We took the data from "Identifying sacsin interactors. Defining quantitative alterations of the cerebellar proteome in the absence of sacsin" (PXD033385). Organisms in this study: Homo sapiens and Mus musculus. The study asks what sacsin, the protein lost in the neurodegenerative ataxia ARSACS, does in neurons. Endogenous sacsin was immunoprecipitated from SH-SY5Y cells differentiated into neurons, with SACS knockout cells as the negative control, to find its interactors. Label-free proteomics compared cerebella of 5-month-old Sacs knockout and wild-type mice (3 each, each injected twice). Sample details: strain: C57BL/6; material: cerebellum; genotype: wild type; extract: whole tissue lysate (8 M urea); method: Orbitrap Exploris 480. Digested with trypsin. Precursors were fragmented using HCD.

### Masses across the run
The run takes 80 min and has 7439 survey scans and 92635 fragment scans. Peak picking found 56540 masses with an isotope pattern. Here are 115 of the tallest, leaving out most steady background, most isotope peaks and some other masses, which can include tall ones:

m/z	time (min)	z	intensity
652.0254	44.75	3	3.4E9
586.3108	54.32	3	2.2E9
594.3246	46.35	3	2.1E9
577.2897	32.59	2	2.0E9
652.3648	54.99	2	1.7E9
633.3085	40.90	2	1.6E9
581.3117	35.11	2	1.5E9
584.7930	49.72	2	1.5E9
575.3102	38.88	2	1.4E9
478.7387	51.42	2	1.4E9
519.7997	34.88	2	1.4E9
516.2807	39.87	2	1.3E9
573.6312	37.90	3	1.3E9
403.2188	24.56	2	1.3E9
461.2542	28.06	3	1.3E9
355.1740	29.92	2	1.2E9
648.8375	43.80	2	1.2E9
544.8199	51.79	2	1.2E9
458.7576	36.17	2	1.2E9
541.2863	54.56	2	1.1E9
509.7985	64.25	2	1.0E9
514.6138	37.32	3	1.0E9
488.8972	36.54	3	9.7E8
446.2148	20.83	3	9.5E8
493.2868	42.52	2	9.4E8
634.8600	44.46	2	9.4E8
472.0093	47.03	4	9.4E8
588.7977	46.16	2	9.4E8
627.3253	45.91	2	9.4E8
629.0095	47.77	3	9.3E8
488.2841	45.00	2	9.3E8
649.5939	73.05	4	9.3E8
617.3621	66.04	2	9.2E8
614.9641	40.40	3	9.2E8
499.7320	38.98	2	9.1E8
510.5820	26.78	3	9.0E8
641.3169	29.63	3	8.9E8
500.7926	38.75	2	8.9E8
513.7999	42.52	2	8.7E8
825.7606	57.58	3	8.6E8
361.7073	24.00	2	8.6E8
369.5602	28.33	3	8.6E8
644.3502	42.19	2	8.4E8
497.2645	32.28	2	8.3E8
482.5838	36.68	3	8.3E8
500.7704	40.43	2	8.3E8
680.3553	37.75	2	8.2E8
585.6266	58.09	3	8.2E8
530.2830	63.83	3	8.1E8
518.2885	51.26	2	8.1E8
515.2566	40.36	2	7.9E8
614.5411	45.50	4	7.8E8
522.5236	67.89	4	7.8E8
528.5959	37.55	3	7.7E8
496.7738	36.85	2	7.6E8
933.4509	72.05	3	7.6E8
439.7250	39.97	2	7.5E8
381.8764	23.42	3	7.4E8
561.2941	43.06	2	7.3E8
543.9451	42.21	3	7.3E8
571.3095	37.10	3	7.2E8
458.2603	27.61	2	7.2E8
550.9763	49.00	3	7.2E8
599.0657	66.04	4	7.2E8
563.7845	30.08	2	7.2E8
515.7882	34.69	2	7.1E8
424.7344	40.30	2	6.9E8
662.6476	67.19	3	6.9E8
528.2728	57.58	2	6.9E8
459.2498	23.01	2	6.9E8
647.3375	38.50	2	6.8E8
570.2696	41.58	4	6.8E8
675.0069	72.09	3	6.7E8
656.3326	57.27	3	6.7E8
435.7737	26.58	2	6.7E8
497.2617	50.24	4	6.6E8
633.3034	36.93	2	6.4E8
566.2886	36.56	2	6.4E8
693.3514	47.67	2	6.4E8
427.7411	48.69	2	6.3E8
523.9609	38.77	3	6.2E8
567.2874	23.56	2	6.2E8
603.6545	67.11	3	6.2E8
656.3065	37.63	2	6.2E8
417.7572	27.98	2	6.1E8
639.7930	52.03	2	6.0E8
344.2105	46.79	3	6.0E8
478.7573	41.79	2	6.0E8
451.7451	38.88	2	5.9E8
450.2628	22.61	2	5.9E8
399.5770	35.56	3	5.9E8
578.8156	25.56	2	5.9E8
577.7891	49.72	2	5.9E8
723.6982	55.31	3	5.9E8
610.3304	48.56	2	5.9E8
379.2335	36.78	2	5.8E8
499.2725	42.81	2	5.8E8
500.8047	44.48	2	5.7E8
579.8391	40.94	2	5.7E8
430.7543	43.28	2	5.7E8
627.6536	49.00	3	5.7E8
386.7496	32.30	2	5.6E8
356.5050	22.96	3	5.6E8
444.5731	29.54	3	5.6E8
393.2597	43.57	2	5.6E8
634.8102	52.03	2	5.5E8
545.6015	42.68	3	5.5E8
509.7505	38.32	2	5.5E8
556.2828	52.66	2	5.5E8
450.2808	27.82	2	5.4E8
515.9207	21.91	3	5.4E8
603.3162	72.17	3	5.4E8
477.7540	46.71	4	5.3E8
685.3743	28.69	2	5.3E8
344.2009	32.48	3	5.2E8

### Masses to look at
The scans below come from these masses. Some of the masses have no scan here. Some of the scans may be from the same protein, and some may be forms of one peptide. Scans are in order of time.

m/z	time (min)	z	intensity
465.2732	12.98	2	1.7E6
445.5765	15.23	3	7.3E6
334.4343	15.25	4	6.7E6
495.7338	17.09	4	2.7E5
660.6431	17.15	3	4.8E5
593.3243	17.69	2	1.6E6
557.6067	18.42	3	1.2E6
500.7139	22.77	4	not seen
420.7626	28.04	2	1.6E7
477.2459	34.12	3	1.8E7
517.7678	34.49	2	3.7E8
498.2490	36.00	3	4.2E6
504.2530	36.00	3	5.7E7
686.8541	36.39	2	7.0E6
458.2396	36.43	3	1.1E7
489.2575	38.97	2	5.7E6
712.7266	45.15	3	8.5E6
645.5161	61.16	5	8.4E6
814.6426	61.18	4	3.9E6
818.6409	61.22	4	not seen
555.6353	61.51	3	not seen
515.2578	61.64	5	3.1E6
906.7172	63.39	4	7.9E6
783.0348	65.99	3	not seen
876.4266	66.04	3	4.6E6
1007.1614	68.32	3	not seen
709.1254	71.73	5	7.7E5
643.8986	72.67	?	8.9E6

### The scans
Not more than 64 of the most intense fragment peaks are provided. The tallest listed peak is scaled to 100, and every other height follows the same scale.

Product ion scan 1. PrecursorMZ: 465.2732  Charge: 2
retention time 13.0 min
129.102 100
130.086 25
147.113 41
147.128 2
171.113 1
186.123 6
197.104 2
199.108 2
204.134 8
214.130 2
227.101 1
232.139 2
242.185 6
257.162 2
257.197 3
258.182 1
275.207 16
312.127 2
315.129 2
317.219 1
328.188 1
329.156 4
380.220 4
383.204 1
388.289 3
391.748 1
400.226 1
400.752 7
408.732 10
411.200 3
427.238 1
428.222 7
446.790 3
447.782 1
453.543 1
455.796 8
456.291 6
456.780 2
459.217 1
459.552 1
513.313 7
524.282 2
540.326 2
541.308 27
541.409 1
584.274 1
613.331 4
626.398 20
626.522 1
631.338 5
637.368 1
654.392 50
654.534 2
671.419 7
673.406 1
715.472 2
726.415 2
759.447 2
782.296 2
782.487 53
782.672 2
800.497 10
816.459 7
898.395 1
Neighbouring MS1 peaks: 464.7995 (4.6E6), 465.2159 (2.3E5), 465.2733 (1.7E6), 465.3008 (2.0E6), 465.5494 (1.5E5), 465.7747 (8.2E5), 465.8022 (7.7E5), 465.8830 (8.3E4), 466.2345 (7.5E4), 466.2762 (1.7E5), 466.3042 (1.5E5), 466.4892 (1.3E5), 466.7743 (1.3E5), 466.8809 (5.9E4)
Best candidate: LGKNEAIGK
Confidence: confident, 99%
Interpreted peaks: y1-H2O at 129.102, y1 at 147.113, y1-NH3 at 130.086, y8++ at 408.732, y2 at 204.134, y8 at 816.459, y2-H2O at 186.123, y6 at 631.338, b6 at 613.331, y7++ at 380.220, b5-H2O at 524.282, internal NEA at 315.129, y7 at 759.447, b7 at 726.415, y3 at 317.219, b2 at 171.113

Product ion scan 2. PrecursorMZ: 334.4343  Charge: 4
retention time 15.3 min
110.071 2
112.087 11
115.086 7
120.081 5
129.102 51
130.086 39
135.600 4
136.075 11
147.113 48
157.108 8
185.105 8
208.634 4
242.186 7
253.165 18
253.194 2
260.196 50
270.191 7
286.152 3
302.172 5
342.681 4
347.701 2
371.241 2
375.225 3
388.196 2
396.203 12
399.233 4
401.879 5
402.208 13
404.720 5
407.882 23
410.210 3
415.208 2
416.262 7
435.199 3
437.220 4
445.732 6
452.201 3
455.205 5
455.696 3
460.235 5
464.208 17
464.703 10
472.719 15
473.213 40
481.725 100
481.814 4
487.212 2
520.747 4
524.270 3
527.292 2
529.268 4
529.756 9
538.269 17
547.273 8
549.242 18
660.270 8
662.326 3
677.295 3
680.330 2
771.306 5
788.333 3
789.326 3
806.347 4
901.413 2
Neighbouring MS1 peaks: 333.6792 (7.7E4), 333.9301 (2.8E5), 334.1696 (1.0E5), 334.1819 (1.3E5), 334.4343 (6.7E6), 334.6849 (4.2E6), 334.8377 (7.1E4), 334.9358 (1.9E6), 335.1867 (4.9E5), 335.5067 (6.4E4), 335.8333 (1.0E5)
Best candidate: IREQNRYDLK
Confidence: confident, 99%
Interpreted peaks: y1-H2O at 129.102, y2 at 260.196, y1 at 147.113, y1-NH3 at 130.086, y9+++ at 407.882, internal NRYD at 549.242, b2-NH3 at 253.165, b8++ at 538.269, y6-NH3++ at 396.203, immonium Y at 136.075, immonium R-NH3 at 112.087, b8-NH3++ at 529.756, b2 at 270.191, y2-H2O at 242.186, y7-NH3++ at 460.235, y6++ at 404.720, b8-H2O++ at 529.268, b2++ at 135.600, b3 at 399.233, internal RYD at 435.199, y3 at 375.225, y8-H2O++ at 524.270, a3 at 371.241, y5++ at 347.701, b4 at 527.292

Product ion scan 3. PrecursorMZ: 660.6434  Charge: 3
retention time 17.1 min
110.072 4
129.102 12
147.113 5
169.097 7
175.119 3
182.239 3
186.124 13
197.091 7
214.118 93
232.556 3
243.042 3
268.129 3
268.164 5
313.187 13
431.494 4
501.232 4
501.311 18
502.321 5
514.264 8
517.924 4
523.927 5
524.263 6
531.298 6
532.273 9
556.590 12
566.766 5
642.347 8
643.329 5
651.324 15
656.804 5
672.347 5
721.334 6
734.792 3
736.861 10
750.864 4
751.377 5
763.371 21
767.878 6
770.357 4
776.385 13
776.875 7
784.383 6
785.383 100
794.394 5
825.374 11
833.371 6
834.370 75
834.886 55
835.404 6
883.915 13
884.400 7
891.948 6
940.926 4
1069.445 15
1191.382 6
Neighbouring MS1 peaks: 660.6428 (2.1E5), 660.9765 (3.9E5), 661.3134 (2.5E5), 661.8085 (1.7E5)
Best candidate: VNVPEESRNGETS[+79.9663]PRTK
Confidence: probable, 85%
Could also be: VNVPEES[+79.9663]RNGETSPRTK, unlikely, 5%
Localization is not certain.
Interpreted peaks (best match): y14-H3PO4++ at 785.383, b2 at 214.118, y14++ at 834.370, y4 at 501.311, a2 at 186.124, b3 at 313.187, y1-H2O at 129.102, y13-H3PO4++ at 736.861, b2-NH3 at 197.091, y1 at 147.113, b12++ at 656.804, y16++ at 940.926

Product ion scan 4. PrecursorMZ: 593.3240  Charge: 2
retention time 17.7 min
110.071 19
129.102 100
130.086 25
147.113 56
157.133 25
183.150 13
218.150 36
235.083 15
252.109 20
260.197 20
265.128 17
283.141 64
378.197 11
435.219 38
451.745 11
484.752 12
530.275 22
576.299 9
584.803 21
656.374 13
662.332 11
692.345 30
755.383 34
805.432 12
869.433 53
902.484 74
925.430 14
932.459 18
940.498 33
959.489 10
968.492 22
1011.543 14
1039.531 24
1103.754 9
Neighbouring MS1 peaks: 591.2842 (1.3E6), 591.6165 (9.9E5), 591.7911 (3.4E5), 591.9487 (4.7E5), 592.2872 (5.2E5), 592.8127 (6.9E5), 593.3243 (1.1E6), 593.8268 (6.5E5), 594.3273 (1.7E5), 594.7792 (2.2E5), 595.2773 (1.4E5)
Best candidate: IREMPQNVAK
Confidence: confident, 99%
Interpreted peaks: y1-H2O at 129.102, y1 at 147.113, b7 at 869.433, b7++ at 435.219, y2 at 218.150, b6 at 755.383, a8 at 940.498, y1-NH3 at 130.086, b9 at 1039.531, b4 at 530.275, b8 at 968.492, a9 at 1011.543, y6 at 656.374, b8++ at 484.752, b6++ at 378.197

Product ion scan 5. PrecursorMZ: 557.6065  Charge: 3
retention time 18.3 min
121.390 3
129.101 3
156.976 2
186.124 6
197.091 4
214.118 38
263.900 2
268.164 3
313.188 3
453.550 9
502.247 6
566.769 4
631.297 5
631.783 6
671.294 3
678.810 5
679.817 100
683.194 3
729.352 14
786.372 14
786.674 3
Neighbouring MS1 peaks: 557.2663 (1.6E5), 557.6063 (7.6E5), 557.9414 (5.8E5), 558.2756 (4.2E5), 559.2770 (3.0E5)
Relative to scan 3, this peptide measures about 309.11 Da lighter. Shared peaks include that scan's b2 and b3. Shifted by that mass, divided by the ion's charge: that scan's y14++ to 679.817 (y12++ here), y16++ to 786.372 (y14++ here).
Best candidate: VNVPEESRNGETSPR
Confidence: probable, 90%
Interpreted peaks: y12++ at 679.817, b2 at 214.118, y13++ at 729.352, y14++ at 786.372, y12+++ at 453.550, a2 at 186.124, y9++ at 502.247, y11++ at 631.297, b2-NH3 at 197.091, y10++ at 566.769, b3 at 313.188

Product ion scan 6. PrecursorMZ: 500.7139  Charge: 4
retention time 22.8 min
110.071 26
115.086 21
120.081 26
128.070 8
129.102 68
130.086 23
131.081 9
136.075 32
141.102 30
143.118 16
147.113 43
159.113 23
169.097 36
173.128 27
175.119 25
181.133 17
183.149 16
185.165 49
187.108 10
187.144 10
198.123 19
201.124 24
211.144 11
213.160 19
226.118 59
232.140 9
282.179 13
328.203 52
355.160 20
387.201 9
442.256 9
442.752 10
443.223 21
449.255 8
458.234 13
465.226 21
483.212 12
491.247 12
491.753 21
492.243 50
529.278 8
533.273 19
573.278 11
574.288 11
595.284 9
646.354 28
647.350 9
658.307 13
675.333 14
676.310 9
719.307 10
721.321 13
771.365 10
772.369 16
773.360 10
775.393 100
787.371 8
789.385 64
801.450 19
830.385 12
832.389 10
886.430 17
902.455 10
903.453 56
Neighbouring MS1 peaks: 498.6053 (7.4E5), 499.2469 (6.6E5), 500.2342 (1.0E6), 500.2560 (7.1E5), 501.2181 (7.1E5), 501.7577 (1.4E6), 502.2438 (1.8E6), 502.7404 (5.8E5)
Best candidate: no peptide assigned

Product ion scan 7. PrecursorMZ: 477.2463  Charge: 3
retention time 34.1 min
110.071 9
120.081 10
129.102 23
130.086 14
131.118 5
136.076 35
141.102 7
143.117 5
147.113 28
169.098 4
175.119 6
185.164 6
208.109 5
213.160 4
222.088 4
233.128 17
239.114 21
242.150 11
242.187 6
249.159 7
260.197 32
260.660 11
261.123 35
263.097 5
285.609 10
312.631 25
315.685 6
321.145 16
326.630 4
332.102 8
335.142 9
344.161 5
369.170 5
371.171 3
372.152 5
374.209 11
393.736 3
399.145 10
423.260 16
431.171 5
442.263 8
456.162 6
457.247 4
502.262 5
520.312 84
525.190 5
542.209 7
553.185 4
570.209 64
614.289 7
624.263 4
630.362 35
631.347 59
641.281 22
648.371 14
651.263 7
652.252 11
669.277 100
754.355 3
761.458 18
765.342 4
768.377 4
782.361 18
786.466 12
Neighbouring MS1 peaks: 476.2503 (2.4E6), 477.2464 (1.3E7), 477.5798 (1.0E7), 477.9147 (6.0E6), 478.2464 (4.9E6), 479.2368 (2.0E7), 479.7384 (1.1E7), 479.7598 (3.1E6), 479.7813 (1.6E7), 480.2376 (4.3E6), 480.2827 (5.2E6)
Best candidate: THC[+57.0215]GNVLQPYLK
Confidence: confident, 99%
Interpreted peaks: b6 at 669.277, y4 at 520.312, b5 at 570.209, y5-NH3 at 631.347, internal PY at 261.123, immonium Y at 136.076, y2 at 260.197, y1 at 147.113, y1-H2O at 129.102, a6 at 641.281, b2 at 239.114, b7 at 782.361, y6 at 761.458, internal PY-CO at 233.128, y3 at 423.260, y5 at 648.371, y1-NH3 at 130.086, internal PYL at 374.209, y4++ at 260.660, internal LQ at 242.150, b6-NH3 at 652.252, b5++ at 285.609, b3 at 399.145, immonium H at 110.071, b6++ at 335.142, internal C[+57.0215]GN at 332.102, b6-H2O at 651.263, a5 at 542.209, b4 at 456.162, y2-H2O at 242.187, internal VL-CO at 185.164, internal C[+57.0215]GNV at 431.171, b6-NH3++ at 326.630, b5-NH3 at 553.185, internal VL at 213.160, b7-NH3 at 765.342

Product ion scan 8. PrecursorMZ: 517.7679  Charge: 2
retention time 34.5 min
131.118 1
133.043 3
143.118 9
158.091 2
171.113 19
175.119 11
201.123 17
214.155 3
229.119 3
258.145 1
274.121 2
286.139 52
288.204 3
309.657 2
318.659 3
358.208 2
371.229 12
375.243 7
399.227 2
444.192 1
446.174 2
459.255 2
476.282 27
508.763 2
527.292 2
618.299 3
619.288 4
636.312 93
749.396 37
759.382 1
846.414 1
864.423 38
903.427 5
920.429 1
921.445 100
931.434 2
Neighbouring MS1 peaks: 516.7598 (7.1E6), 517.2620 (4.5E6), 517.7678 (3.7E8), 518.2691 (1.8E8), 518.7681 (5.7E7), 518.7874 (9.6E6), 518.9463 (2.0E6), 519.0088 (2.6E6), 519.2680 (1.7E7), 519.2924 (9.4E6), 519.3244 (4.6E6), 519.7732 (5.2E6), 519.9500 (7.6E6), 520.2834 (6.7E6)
Best candidate: LGDIC[+57.0215]TSLR
Confidence: confident, 99%
Interpreted peaks: y8 at 921.445, y5 at 636.312, b3 at 286.139, y7 at 864.423, y6 at 749.396, y4 at 476.282, b2 at 171.113, internal SL at 201.123, a4 at 371.229, y1 at 175.119, a2 at 143.118, y8-H2O at 903.427, y5-NH3 at 619.288, internal DI at 229.119, y2 at 288.204, immonium C(cam) at 133.043, y5++ at 318.659, y5-H2O at 618.299, precursor-H2O++ at 508.763, y1-NH3 at 158.091, internal IC[+57.0215] at 274.121, b4 at 399.227, y3-NH3 at 358.208, y5-H2O++ at 309.657, y4-NH3 at 459.255, a3 at 258.145, y7-H2O at 846.414

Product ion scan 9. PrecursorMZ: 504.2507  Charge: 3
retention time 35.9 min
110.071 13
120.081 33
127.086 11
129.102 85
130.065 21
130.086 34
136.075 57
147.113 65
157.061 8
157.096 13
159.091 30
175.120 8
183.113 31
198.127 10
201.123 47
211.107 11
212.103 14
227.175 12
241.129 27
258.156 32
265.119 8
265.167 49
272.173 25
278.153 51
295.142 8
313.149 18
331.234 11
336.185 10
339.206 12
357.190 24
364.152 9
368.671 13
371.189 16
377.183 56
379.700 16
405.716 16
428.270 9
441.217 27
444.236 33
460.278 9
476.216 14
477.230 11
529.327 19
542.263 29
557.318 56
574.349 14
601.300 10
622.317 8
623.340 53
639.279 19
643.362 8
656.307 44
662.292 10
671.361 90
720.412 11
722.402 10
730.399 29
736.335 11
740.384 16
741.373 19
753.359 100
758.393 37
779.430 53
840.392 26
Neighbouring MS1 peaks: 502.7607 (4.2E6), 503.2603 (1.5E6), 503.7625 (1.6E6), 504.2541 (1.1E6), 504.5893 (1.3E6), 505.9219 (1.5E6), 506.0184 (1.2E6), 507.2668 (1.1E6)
Best candidate: TRWLNSPNTYMK
Confidence: probable, 90%
Interpreted peaks: y6 at 753.359, b5 at 671.361, y1-H2O at 129.102, y1 at 147.113, immonium Y at 136.075, b4 at 557.318, y6++ at 377.183, y2 at 278.153, y5 at 656.307, b6 at 758.393, y1-NH3 at 130.086, b3 at 444.236, b2 at 258.156, immonium W at 159.091, y4 at 542.263, a6 at 730.399, b2-NH3 at 241.129, y3 at 441.217, y7 at 840.392, a4 at 529.327, b6-NH3 at 741.373, y5-NH3 at 639.279, internal PNT at 313.149, b6++ at 379.700, b6-H2O at 740.384, b6-NH3++ at 371.189, internal PN at 212.103, internal PNTY at 476.216, y6-NH3++ at 368.671, y6-NH3 at 736.335, b5++ at 336.185, internal PNT-H2O at 295.142, internal TY at 265.119

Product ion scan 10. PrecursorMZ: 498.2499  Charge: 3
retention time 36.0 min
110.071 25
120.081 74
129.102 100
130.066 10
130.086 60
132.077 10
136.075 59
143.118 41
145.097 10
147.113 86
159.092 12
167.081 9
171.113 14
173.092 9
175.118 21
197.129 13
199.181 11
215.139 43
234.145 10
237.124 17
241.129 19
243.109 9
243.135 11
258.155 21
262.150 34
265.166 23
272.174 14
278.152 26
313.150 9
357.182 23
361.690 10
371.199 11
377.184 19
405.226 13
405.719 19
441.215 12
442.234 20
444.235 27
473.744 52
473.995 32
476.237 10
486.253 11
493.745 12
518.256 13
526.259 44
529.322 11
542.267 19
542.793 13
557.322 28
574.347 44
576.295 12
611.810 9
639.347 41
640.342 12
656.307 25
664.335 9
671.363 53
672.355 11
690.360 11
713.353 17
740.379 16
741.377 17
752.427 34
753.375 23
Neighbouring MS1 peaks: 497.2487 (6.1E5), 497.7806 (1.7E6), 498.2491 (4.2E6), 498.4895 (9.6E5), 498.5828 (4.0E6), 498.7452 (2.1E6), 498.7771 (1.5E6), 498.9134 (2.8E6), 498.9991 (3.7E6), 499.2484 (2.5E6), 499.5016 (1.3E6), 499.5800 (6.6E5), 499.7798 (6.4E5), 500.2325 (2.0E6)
Compared with scan 9, the neutral mass is about 18.00 Da lighter. The peaks in common include that scan's b4, b5, y1, y2, y3, y4, y5 and y6++. Moved by the same mass: that scan's b6 to 740.379.
Best candidate: TRWLNS[-18.0106]PNTYMK
Confidence: probable, 90%
Interpreted peaks: y1-H2O at 129.102, y1 at 147.113, y1-NH3 at 130.086, immonium Y at 136.075, b5 at 671.363, b4 at 557.322, b3 at 444.235, y2 at 278.152, y5 at 656.307, b2 at 258.155, y4 at 542.267, y6++ at 377.184, b2-NH3 at 241.129, b6 at 740.379, b9-NH3++ at 518.256, immonium W at 159.092, y3 at 441.215, a4 at 529.322, b8++ at 476.237, b6-H2O++ at 361.690, internal PNT at 313.150

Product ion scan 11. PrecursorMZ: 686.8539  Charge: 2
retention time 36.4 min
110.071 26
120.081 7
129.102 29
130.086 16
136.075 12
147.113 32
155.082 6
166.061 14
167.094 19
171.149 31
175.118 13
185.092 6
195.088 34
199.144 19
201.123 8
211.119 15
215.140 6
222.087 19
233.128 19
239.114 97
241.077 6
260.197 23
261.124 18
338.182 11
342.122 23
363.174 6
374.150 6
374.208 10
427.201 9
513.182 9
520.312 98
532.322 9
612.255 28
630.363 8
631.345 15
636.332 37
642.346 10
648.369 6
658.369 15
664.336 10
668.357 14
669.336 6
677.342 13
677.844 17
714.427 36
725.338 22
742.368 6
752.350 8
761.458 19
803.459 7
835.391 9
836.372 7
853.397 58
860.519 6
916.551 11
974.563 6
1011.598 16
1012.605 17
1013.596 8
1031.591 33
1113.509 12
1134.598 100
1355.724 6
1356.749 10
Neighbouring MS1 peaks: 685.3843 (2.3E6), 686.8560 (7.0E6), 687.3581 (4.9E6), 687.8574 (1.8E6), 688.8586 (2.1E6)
Relative to scan 7, the neutral mass is about 57.02 Da lighter. Recurring here: that scan's b2, y1, y2, y4, y5 and y6. Moved by the same mass: scan 7's b3 to 342.122, b5 to 513.182, b6 to 612.255, b7 to 725.338.
Best candidate: THCGNVLQPYLK
Confidence: confident, 99%
Interpreted peaks: y10 at 1134.598, y4 at 520.312, b2 at 239.114, b8 at 853.397, y11++ at 636.332, y9 at 1031.591, y1 at 147.113, y1-H2O at 129.102, b6 at 612.255, immonium H at 110.071, b3 at 342.122, y2 at 260.197, b7 at 725.338, internal PY-CO at 233.128, y6 at 761.458, internal PY at 261.124, precursor-H2O++ at 677.844, y1-NH3 at 130.086, y5-NH3 at 631.345, a2 at 211.119, b10 at 1113.509, immonium Y at 136.075, internal PYL at 374.208, b8++ at 427.201, b8-H2O at 835.391, b5 at 513.182, b8-NH3 at 836.372, internal CGNV at 374.150, y8 at 974.563, y5 at 648.369, y7 at 860.519, b7++ at 363.174, internal HC at 241.077

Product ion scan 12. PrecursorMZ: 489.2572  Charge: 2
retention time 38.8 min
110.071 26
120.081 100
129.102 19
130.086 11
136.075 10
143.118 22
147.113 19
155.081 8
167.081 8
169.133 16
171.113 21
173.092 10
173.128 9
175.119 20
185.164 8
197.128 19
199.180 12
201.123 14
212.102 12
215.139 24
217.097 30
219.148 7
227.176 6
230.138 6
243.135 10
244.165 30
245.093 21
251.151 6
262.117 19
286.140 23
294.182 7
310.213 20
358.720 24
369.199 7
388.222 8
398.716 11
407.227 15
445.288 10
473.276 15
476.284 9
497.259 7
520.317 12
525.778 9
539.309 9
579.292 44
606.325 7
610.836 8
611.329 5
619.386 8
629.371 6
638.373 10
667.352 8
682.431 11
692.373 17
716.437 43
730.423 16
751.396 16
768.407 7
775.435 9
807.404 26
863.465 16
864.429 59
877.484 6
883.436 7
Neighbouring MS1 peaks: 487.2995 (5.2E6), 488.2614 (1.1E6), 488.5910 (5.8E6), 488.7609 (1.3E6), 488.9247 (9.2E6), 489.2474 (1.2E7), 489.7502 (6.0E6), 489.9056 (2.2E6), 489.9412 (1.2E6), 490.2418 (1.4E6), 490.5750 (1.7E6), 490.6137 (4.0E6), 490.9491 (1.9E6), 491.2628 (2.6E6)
Compared with scan 8, this peptide measures about 57.02 Da lighter. Shared peaks include that scan's b2, b3, y1 and y4. Moved by the same mass: that scan's y5 to 579.292, y6 to 692.373, y7 to 807.404, y8 to 864.429.
Best candidate: LGDICTSLR
Confidence: confident, 99%
Interpreted peaks: y8 at 864.429, y5 at 579.292, y7 at 807.404, b3 at 286.140, a2 at 143.118, b2 at 171.113, y1 at 175.119, y6 at 692.373, y4 at 476.284

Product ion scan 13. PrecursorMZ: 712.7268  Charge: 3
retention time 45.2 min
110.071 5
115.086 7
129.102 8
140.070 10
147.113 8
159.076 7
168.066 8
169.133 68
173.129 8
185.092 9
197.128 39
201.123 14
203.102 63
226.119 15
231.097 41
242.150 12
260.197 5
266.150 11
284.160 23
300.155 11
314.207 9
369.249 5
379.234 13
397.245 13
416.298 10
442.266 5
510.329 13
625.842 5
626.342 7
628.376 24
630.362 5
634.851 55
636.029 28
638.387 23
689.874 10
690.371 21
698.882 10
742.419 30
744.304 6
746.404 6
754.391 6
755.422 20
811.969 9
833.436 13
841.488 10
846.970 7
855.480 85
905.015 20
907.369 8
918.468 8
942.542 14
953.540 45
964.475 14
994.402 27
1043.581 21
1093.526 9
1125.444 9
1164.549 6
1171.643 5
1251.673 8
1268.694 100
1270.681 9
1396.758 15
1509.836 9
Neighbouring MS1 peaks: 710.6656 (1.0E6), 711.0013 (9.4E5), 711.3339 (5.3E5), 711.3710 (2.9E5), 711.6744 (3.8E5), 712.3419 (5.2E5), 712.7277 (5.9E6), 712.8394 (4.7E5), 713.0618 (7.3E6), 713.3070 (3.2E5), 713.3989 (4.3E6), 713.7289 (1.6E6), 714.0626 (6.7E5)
Best candidate: TEPVSILQPQTTVNPDRIK
Confidence: confident, 99%
Interpreted peaks: y11 at 1268.694, y15++ at 855.480, internal PV-CO at 169.133, a2 at 203.102, y11++ at 634.851, y17++ at 953.540, b2 at 231.097, internal PV at 197.128, y6 at 742.419, y17+++ at 636.029, y5 at 628.376, internal PVS at 284.160, internal PVSILQ at 638.387, y9 at 1043.581, y12-NH3++ at 690.371, y16++ at 905.015, y13++ at 755.422, y12 at 1396.758, internal QP at 226.119, internal SI at 201.123, y8 at 942.542, internal PVSI at 397.245, internal PVSIL at 510.329, internal LQ at 242.150, a3 at 300.155, internal PVS-H2O at 266.150, y12++ at 698.882, y12-H2O++ at 689.874, y3 at 416.298, y7 at 841.488, y13 at 1509.836, y14++ at 811.969, internal SIL at 314.207, y1 at 147.113, y1-H2O at 129.102, internal SI-CO at 173.129, y11-NH3 at 1251.673, y11-NH3++ at 626.342, y15-NH3++ at 846.970, y11-H2O++ at 625.842, internal SILQ at 442.266, y2 at 260.197, y10 at 1171.643

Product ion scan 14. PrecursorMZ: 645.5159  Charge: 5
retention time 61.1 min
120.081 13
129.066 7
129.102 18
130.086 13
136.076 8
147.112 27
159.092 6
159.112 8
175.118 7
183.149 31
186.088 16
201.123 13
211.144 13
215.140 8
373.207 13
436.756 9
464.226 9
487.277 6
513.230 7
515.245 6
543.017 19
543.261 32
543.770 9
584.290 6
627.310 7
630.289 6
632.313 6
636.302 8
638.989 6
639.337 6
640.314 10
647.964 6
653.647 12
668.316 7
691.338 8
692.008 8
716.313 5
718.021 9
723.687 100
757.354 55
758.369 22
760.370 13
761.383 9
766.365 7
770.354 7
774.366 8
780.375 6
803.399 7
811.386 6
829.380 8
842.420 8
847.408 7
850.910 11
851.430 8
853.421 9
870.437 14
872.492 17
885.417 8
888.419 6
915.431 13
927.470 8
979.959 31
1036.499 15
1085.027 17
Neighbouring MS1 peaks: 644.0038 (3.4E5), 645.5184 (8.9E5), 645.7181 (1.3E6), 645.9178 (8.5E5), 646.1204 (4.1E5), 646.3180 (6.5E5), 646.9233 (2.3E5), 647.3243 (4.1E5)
Best candidate: VPMNTVDLGQPIEEWRDLQGGEKEEPEK
Confidence: probable, 90%
Interpreted peaks: y18+++ at 723.687, b7 at 757.354, b5 at 543.261, y16++ at 979.959, internal PI-CO at 183.149, y1 at 147.112, y1-H2O at 129.102, y18++ at 1085.027, internal GQ at 186.088, y17++ at 1036.499, b8 at 870.437, internal PI at 211.144, y1-NH3 at 130.086, internal TV at 201.123, y3 at 373.207, y15++ at 915.431, y16+++ at 653.647, y14++ at 850.910, b8-NH3 at 853.421, y8-H2O++ at 464.226, b9 at 927.470, y17+++ at 691.338, y19+++ at 766.365, y7 at 888.419, immonium W at 159.092

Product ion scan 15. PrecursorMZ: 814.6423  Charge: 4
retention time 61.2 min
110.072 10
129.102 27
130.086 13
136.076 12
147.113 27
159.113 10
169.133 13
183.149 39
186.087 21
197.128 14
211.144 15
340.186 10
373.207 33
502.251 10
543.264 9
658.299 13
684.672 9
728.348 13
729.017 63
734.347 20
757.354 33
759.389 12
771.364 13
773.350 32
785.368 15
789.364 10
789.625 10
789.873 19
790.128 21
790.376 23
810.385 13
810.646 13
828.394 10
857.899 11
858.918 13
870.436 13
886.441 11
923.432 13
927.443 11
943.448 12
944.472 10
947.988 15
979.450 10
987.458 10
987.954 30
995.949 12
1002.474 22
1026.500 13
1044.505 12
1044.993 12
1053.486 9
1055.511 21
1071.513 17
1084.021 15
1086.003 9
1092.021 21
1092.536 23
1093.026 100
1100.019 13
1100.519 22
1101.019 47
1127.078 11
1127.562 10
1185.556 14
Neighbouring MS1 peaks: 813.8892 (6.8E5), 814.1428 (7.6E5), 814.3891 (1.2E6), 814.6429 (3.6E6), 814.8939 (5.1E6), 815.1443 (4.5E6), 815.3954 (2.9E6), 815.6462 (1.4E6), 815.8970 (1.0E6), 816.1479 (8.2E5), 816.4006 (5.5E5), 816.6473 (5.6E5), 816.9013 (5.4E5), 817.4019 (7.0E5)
Best candidate: VPM[+15.9949]NTVDLGQPIEEW[+15.9949]RDLQGGEKEEPEK
Confidence: likely, 65%
Interpreted peaks: y18++ at 1093.026, y18+++ at 729.017, internal PI-CO at 183.149, y3 at 373.207, b7 at 773.350, y16++ at 987.954, y1-H2O at 129.102, y1 at 147.113, y27++++ M+2 at 790.376, y9 at 1002.474, internal GQ at 186.087, y27++++ M+1 at 790.128, y27++++ at 789.873, b10 at 1071.513, y18-H2O++ at 1084.021, internal PI at 211.144, b2 at 197.128, y20++ at 1185.556, y14++ at 858.918, y1-NH3 at 130.086, y15++ at 923.432, precursor-NH3++++ at 810.385, a2 at 169.133, b9 at 943.448, y6 at 759.389, y17++ at 1044.505, b8 at 886.441, y8-H2O at 927.443, y21+++ at 828.394, internal PIE at 340.186, y16-NH3++ at 979.450, y4 at 502.251

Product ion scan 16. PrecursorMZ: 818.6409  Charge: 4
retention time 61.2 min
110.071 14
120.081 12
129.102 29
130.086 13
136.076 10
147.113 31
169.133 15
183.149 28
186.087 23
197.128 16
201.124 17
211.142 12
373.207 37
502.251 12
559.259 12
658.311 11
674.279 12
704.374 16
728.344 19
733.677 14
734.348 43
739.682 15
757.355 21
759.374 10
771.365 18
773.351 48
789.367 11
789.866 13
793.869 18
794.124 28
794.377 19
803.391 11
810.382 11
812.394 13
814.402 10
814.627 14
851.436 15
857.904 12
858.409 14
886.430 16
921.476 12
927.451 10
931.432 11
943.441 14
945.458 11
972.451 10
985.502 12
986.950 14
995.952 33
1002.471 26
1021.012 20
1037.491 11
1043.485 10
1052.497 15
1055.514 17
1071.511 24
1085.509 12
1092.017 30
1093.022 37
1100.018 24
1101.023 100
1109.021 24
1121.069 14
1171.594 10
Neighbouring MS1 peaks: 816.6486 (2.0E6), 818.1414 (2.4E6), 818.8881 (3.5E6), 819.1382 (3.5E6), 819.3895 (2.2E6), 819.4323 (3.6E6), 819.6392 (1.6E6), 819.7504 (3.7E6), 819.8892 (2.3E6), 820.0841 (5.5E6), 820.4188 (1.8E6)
Best candidate: VPM[+15.9949]NTVDLGQPIEEW[+31.9898]RDLQGGEKEEPEK
Confidence: likely, 75%
Interpreted peaks: y18++ at 1101.023, b7 at 773.351, y18+++ at 734.348, y3 at 373.207, y16++ at 995.952, y1 at 147.113, y18-H2O++ at 1092.017, y1-H2O at 129.102, internal PI-CO at 183.149, y27++++ M+1 at 794.124, y9 at 1002.471, b10 at 1071.511, internal GQ at 186.087, y27++++ M+2 at 794.377, y27++++ at 793.869, internal TV at 201.124, b2 at 197.128, b8 at 886.430, a2 at 169.133, y17++ at 1052.497, y14-NH3++ at 858.409, b9 at 943.441, y16-H2O++ at 986.950, y1-NH3 at 130.086, y4 at 502.251, y14-H2O++ at 857.904, b5 at 559.259, internal PI at 211.142, internal PM[+15.9949]NTVD at 674.279, y8 at 945.458, y15++ at 931.432, b6 at 658.311, y8-H2O at 927.451, y17-H2O++ at 1043.485

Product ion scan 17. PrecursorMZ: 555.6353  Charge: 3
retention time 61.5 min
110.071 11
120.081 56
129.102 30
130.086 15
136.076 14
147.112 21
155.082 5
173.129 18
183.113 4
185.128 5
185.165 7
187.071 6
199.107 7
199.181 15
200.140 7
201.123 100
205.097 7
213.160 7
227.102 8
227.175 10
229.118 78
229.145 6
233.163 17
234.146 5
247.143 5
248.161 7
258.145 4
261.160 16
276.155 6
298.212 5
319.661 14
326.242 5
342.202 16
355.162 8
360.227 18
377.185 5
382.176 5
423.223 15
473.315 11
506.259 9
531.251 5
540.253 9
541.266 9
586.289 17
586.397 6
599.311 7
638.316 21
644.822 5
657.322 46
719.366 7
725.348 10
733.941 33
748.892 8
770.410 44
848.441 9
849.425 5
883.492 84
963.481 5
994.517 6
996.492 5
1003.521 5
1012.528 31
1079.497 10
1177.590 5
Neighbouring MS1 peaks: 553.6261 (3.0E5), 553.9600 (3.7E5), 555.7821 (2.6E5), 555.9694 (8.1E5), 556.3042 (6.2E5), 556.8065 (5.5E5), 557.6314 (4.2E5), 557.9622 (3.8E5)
Best candidate: LFVLLPEQSPGSYSK
Confidence: confident, 99%
Interpreted peaks: immonium F at 120.081, y1-H2O at 129.102, y6 at 638.316, y1 at 147.112, b3 at 360.227, a2 at 233.163, b2 at 261.160, y1-NH3 at 130.086, y6++ at 319.661, immonium Y at 136.076, b4 at 473.315, y7 at 725.348, y10 at 1079.497, y5 at 541.266, y10++ at 540.253, internal PEQ at 355.162, y3++ at 199.107, b5 at 586.397, y12-NH3++ at 644.822, y10-H2O++ at 531.251, internal VLL at 326.242, y2 at 234.146
Likely interfering peptide: VELIAYFEK/2 at m/z 556.30, with b2 at 229.118, y2 at 276.155, b3 at 342.202, y3 at 423.223, y4 at 586.289, y5 at 657.322, y6 at 770.410, y7 at 883.492, y8 at 1012.528

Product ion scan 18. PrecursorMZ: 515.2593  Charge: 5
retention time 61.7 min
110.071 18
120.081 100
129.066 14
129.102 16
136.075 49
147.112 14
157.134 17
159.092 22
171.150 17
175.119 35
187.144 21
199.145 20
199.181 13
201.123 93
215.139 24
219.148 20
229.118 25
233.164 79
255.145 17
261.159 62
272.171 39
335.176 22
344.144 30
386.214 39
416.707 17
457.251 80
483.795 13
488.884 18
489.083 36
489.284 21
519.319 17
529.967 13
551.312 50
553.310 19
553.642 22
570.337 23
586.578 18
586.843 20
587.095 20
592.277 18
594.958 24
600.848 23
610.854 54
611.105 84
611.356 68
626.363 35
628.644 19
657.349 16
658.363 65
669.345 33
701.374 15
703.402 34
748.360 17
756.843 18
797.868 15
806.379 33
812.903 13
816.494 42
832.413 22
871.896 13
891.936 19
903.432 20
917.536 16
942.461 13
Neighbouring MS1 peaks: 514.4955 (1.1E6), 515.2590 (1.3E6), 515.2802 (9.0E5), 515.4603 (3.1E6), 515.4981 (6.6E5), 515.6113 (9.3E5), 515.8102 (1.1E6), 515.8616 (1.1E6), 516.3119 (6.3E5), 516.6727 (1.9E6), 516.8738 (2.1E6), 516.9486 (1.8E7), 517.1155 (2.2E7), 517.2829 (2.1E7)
Best candidate: IFVGSNATGTELRHWSDMLANPR
Confidence: confident, 99%
Interpreted peaks: immonium F at 120.081, y4 at 457.251, a2 at 233.164, b2 at 261.159, y3 at 386.214, y2 at 272.171, y1 at 175.119, y15+++ at 594.958, y5 at 570.337, immonium W at 159.092, y8 at 903.432, y5-NH3 at 553.310, y15++ at 891.936, y16+++ at 628.644, immonium H at 110.071, y2-NH3 at 255.145, y6 at 701.374, y16++ at 942.461, y13++ at 812.903

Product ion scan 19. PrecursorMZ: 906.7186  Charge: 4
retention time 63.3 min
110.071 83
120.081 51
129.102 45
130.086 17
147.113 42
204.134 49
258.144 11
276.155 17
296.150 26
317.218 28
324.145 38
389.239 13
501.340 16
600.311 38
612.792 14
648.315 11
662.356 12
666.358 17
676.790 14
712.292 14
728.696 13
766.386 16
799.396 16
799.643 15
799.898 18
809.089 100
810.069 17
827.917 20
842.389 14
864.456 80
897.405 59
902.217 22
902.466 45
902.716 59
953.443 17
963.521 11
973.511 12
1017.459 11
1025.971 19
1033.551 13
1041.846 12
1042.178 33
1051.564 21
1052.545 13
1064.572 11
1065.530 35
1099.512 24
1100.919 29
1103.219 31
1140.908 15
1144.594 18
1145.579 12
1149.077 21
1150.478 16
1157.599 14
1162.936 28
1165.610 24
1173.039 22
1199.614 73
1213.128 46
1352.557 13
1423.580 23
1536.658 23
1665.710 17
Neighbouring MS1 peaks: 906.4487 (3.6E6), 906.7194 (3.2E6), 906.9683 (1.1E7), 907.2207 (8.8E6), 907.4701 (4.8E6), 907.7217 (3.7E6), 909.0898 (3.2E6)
Best candidate: HWSDMLANPRRPIAQWHSLKPEEEVDALLGK
Confidence: probable, 90%
Interpreted peaks: b20+++ at 809.089, immonium H at 110.071, y11 at 1199.614, precursor-NH3++++ M+1 at 902.716, y2 at 204.134, b20++ at 1213.128, precursor-NH3++++ at 902.466, y1-H2O at 129.102, y1 at 147.113, b2 at 324.145, y11++ at 600.311, b27+++ at 1065.530, b26+++ M+1 at 1042.178, b28+++ at 1103.219, y29+++ at 1100.919, y30+++ at 1162.936, y3 at 317.218, a2 at 296.150, precursor-H2O++++ at 902.217, b19++ at 1149.077, y1-NH3 at 130.086, b19+++ at 766.386, y5 at 501.340, b29+++ at 1140.908, b18+++ at 728.696, y27+++ at 1033.551, y9 at 973.511, b26+++ at 1041.846
Likely interfering peptide: HDREGLLSMANAGPNTNGSQFFITTVPTPHLDGK/4 at m/z 906.45, with y6 at 666.358, y8 at 864.456, y9 at 963.521, y10 at 1064.572

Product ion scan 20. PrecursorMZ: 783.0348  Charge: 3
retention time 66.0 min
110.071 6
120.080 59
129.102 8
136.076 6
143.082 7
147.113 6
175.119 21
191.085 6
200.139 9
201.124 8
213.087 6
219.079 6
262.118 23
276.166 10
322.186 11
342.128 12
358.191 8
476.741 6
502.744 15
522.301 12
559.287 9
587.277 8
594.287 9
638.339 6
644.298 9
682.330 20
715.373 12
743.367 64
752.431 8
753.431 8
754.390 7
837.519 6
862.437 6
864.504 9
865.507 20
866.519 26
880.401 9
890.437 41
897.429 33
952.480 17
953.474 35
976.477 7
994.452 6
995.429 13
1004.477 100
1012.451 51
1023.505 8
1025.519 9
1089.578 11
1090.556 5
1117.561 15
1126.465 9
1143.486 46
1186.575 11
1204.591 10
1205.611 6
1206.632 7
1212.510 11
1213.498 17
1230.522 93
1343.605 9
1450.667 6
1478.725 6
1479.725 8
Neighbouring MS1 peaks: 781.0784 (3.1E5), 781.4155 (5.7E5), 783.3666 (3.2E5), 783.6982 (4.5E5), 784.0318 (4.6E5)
Best candidate: SVREDGVFNISMDNTC[+57.0215]SLFR
Confidence: probable, 90%
Interpreted peaks: b9 at 1004.477, y10 at 1230.522, b7 at 743.367, immonium F at 120.080, y8 at 1012.451, y9 at 1143.486, b8 at 890.437, y7 at 897.429, internal FN at 262.118, y1 at 175.119, y5 at 682.330, y10-NH3 at 1213.498, b9++ at 502.744, b10 at 1117.561, y8-NH3 at 995.429, y4 at 522.301, a7 at 715.373, y2 at 322.186, b11-H2O at 1186.575, y10-H2O at 1212.510, b11 at 1204.591, b10++ at 559.287, b6 at 644.298, y7-NH3 at 880.401, b11-NH3++ at 594.287, y11 at 1343.605, y9-NH3 at 1126.465, b5 at 587.277, internal IS at 201.124, a9 at 976.477, internal SM-CO at 191.085, internal SM at 219.079, a8 at 862.437, b13 at 1450.667

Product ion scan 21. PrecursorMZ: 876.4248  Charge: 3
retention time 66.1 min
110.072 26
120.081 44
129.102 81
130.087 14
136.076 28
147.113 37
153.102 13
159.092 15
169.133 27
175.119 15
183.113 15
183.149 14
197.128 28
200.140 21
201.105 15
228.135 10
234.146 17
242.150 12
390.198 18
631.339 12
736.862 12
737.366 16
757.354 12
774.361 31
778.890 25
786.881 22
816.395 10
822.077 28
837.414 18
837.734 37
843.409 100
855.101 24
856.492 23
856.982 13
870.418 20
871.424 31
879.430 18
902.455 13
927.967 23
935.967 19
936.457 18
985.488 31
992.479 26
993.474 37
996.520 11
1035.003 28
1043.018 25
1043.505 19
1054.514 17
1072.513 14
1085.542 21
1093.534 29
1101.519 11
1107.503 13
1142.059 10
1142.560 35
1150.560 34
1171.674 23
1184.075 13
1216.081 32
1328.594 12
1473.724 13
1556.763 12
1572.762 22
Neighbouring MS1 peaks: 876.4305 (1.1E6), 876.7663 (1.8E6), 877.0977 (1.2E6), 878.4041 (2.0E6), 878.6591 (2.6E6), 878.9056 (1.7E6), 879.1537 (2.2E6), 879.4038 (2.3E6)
Best candidate: VPM[+15.9949]NTVDLGQPIEEWRDLQGGEK
Confidence: likely, 70%
Could also be: VPMNTVDLGQPIEEW[+15.9949]RDLQGGEK, unlikely, 15%
Localization is not certain.
Interpreted peaks (best match): y22+++ at 843.409, y1-H2O at 129.102, y1 at 147.113, y20++ at 1142.560, b11-H2O at 1150.560, y21++ at 1216.081, y15++ at 871.424, y17++ at 985.488, b2 at 197.128, y18++ at 1035.003, a2 at 169.133, y13++ at 778.890, precursor-CH4SO+++ at 855.101, y16++ at 927.967, y19++ at 1085.542, precursor-H2O+++ at 870.418, y4 at 390.198, immonium W at 159.092, y1-NH3 at 130.087, y21-CH4SO++ at 1184.075, y8 at 902.455, y13 at 1556.763, y6 at 631.339

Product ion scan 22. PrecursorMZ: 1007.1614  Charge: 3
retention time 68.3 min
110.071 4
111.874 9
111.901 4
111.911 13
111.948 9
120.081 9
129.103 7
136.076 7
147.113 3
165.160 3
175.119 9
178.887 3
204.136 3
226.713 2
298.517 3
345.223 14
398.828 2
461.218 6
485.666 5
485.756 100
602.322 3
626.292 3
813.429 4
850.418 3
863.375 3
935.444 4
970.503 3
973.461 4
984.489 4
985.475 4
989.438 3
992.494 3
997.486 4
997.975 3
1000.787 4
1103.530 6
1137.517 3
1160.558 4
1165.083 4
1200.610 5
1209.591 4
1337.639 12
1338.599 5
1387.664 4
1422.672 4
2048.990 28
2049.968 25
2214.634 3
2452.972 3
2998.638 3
Best candidate: SVWVARNPPGFAFVEFEDPRDAADAVR as its M+1 isotope
Confidence: possible, 60%
Interpreted peaks: y9++ at 485.756, b18 at 2048.990, y3 at 345.223, b24++ at 1337.639, y1 at 175.119, immonium F at 120.081, y20++ at 1103.530, b26++ at 1422.672, y21++ at 1160.558, y18-H2O++ at 997.486, b7 at 813.429, internal PRDAAD at 626.292, y6 at 602.322, y18-NH3++ at 997.975, y9 at 970.503

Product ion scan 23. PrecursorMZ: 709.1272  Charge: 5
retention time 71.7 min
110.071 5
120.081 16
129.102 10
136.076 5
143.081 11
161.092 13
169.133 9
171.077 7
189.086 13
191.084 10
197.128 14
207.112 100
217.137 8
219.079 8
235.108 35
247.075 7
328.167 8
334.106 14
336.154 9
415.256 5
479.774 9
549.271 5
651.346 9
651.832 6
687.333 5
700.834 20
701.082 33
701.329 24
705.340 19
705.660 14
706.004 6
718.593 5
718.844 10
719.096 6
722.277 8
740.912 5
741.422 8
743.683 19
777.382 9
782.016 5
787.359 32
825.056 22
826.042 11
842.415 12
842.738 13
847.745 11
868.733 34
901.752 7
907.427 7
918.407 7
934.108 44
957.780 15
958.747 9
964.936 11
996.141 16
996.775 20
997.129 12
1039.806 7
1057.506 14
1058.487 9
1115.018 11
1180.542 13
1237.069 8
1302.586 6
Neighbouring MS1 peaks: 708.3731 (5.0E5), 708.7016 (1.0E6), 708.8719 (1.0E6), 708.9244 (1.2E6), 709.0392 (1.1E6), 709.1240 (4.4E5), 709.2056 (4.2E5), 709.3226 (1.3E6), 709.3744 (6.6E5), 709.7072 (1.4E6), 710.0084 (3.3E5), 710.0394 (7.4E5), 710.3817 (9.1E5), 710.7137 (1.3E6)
Best candidate: SFTSMDAPVMIMN[+0.9840]GKDEMHDVEDELAQRVSR as its M+2 isotope
Confidence: probable, 85%
Interpreted peaks: a2 at 207.112, y24+++ at 934.108, b2 at 235.108, y22+++ at 868.733, y20+++ at 787.359, y21+++ at 825.056, y19+++ at 743.683, y18+++ at 705.340, immonium F at 120.081, y26+++ at 996.141, y25+++ at 957.780, y18++ at 1057.506, internal PV at 197.128, internal SMD at 334.106, internal TS-CO at 161.092, internal TS at 189.086, b11 at 1180.542, y16++ at 964.936, y19++ at 1115.018, internal SM-CO at 191.084, internal PV-CO at 169.133, y13++ at 777.382, b3 at 336.154, y8++ at 479.774, y11++ at 651.346, internal SM at 219.079, internal PVM at 328.167, b7-H2O at 722.277, y21++ at 1237.069, y23+++ at 901.752, b9-H2O at 918.407, internal MD at 247.075, internal TS-H2O at 171.077, y15++ at 907.427, y27+++ at 1039.806, y22++ at 1302.586, immonium H at 110.071, y7++ at 415.256

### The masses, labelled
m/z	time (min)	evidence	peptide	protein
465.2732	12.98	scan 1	LGKNEAIGK	Syt2
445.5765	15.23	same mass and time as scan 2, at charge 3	IREQNRYDLK	Add3
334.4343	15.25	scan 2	IREQNRYDLK	Add3
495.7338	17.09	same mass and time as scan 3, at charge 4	VNVPEESRNGETS[+79.9663]PRTK (site uncertain)	Add3
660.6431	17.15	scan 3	VNVPEESRNGETS[+79.9663]PRTK (site uncertain)	Add3
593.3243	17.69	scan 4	IREMPQNVAK	Nova1
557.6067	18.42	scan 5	VNVPEESRNGETSPR	Add3
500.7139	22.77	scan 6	no label	-
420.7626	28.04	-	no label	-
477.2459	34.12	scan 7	THC[+57.0215]GNVLQPYLK	Phyhip
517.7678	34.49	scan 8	LGDIC[+57.0215]TSLR	Syt2
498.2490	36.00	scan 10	TRWLNS[-18.0106]PNTYMK	Add3
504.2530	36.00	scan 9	TRWLNSPNTYMK	Add3
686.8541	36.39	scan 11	THCGNVLQPYLK	Phyhip
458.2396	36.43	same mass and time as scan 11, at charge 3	THCGNVLQPYLK	Phyhip
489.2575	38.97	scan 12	LGDICTSLR	Syt2
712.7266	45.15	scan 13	TEPVSILQPQTTVNPDRIK	Nova1
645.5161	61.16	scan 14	VPMNTVDLGQPIEEWRDLQGGEKEEPEK	Syt2
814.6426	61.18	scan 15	VPM[+15.9949]NTVDLGQPIEEW[+15.9949]RDLQGGEKEEPEK (uncertain)	Syt2, if the peptide is right
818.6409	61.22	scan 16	VPM[+15.9949]NTVDLGQPIEEW[+31.9898]RDLQGGEKEEPEK (uncertain)	Syt2, if the peptide is right
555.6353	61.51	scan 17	LFVLLPEQSPGSYSK	Usp47
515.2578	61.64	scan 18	IFVGSNATGTELRHWSDMLANPR	Syt2
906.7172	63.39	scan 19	HWSDMLANPRRPIAQWHSLKPEEEVDALLGK	Syt2
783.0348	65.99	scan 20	SVREDGVFNISMDNTC[+57.0215]SLFR	Gmps
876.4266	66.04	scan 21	VPM[+15.9949]NTVDLGQPIEEWRDLQGGEK (site uncertain)	Syt2
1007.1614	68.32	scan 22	SVWVARNPPGFAFVEFEDPRDAADAVR as its M+1 isotope (uncertain)	Srsf3, if the peptide is right
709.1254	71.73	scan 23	SFTSMDAPVMIMN[+0.9840]GKDEMHDVEDELAQRVSR as its M+2 isotope	Add3
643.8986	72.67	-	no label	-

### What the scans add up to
- Scans 1, 8, 12, 14, 18, 19 and 21: 6 peptides of Synaptotagmin-2 (Syt2, P46097). These scans cover residues 246-282 and 368-420 of its 422 residues. Scans 15 and 16 may belong here too.
- Scans 2, 3, 5, 9, 10 and 23: 5 peptides of Gamma-adducin (Add3, Q9QYB5). These scans cover residues 437-465, 508-517 and 618-648 of its 706 residues.
- Scans 4 and 13: 2 peptides of RNA-binding protein Nova-1 (Nova1, Q9JKN6). These scans cover residues 120-148 of its 507 residues.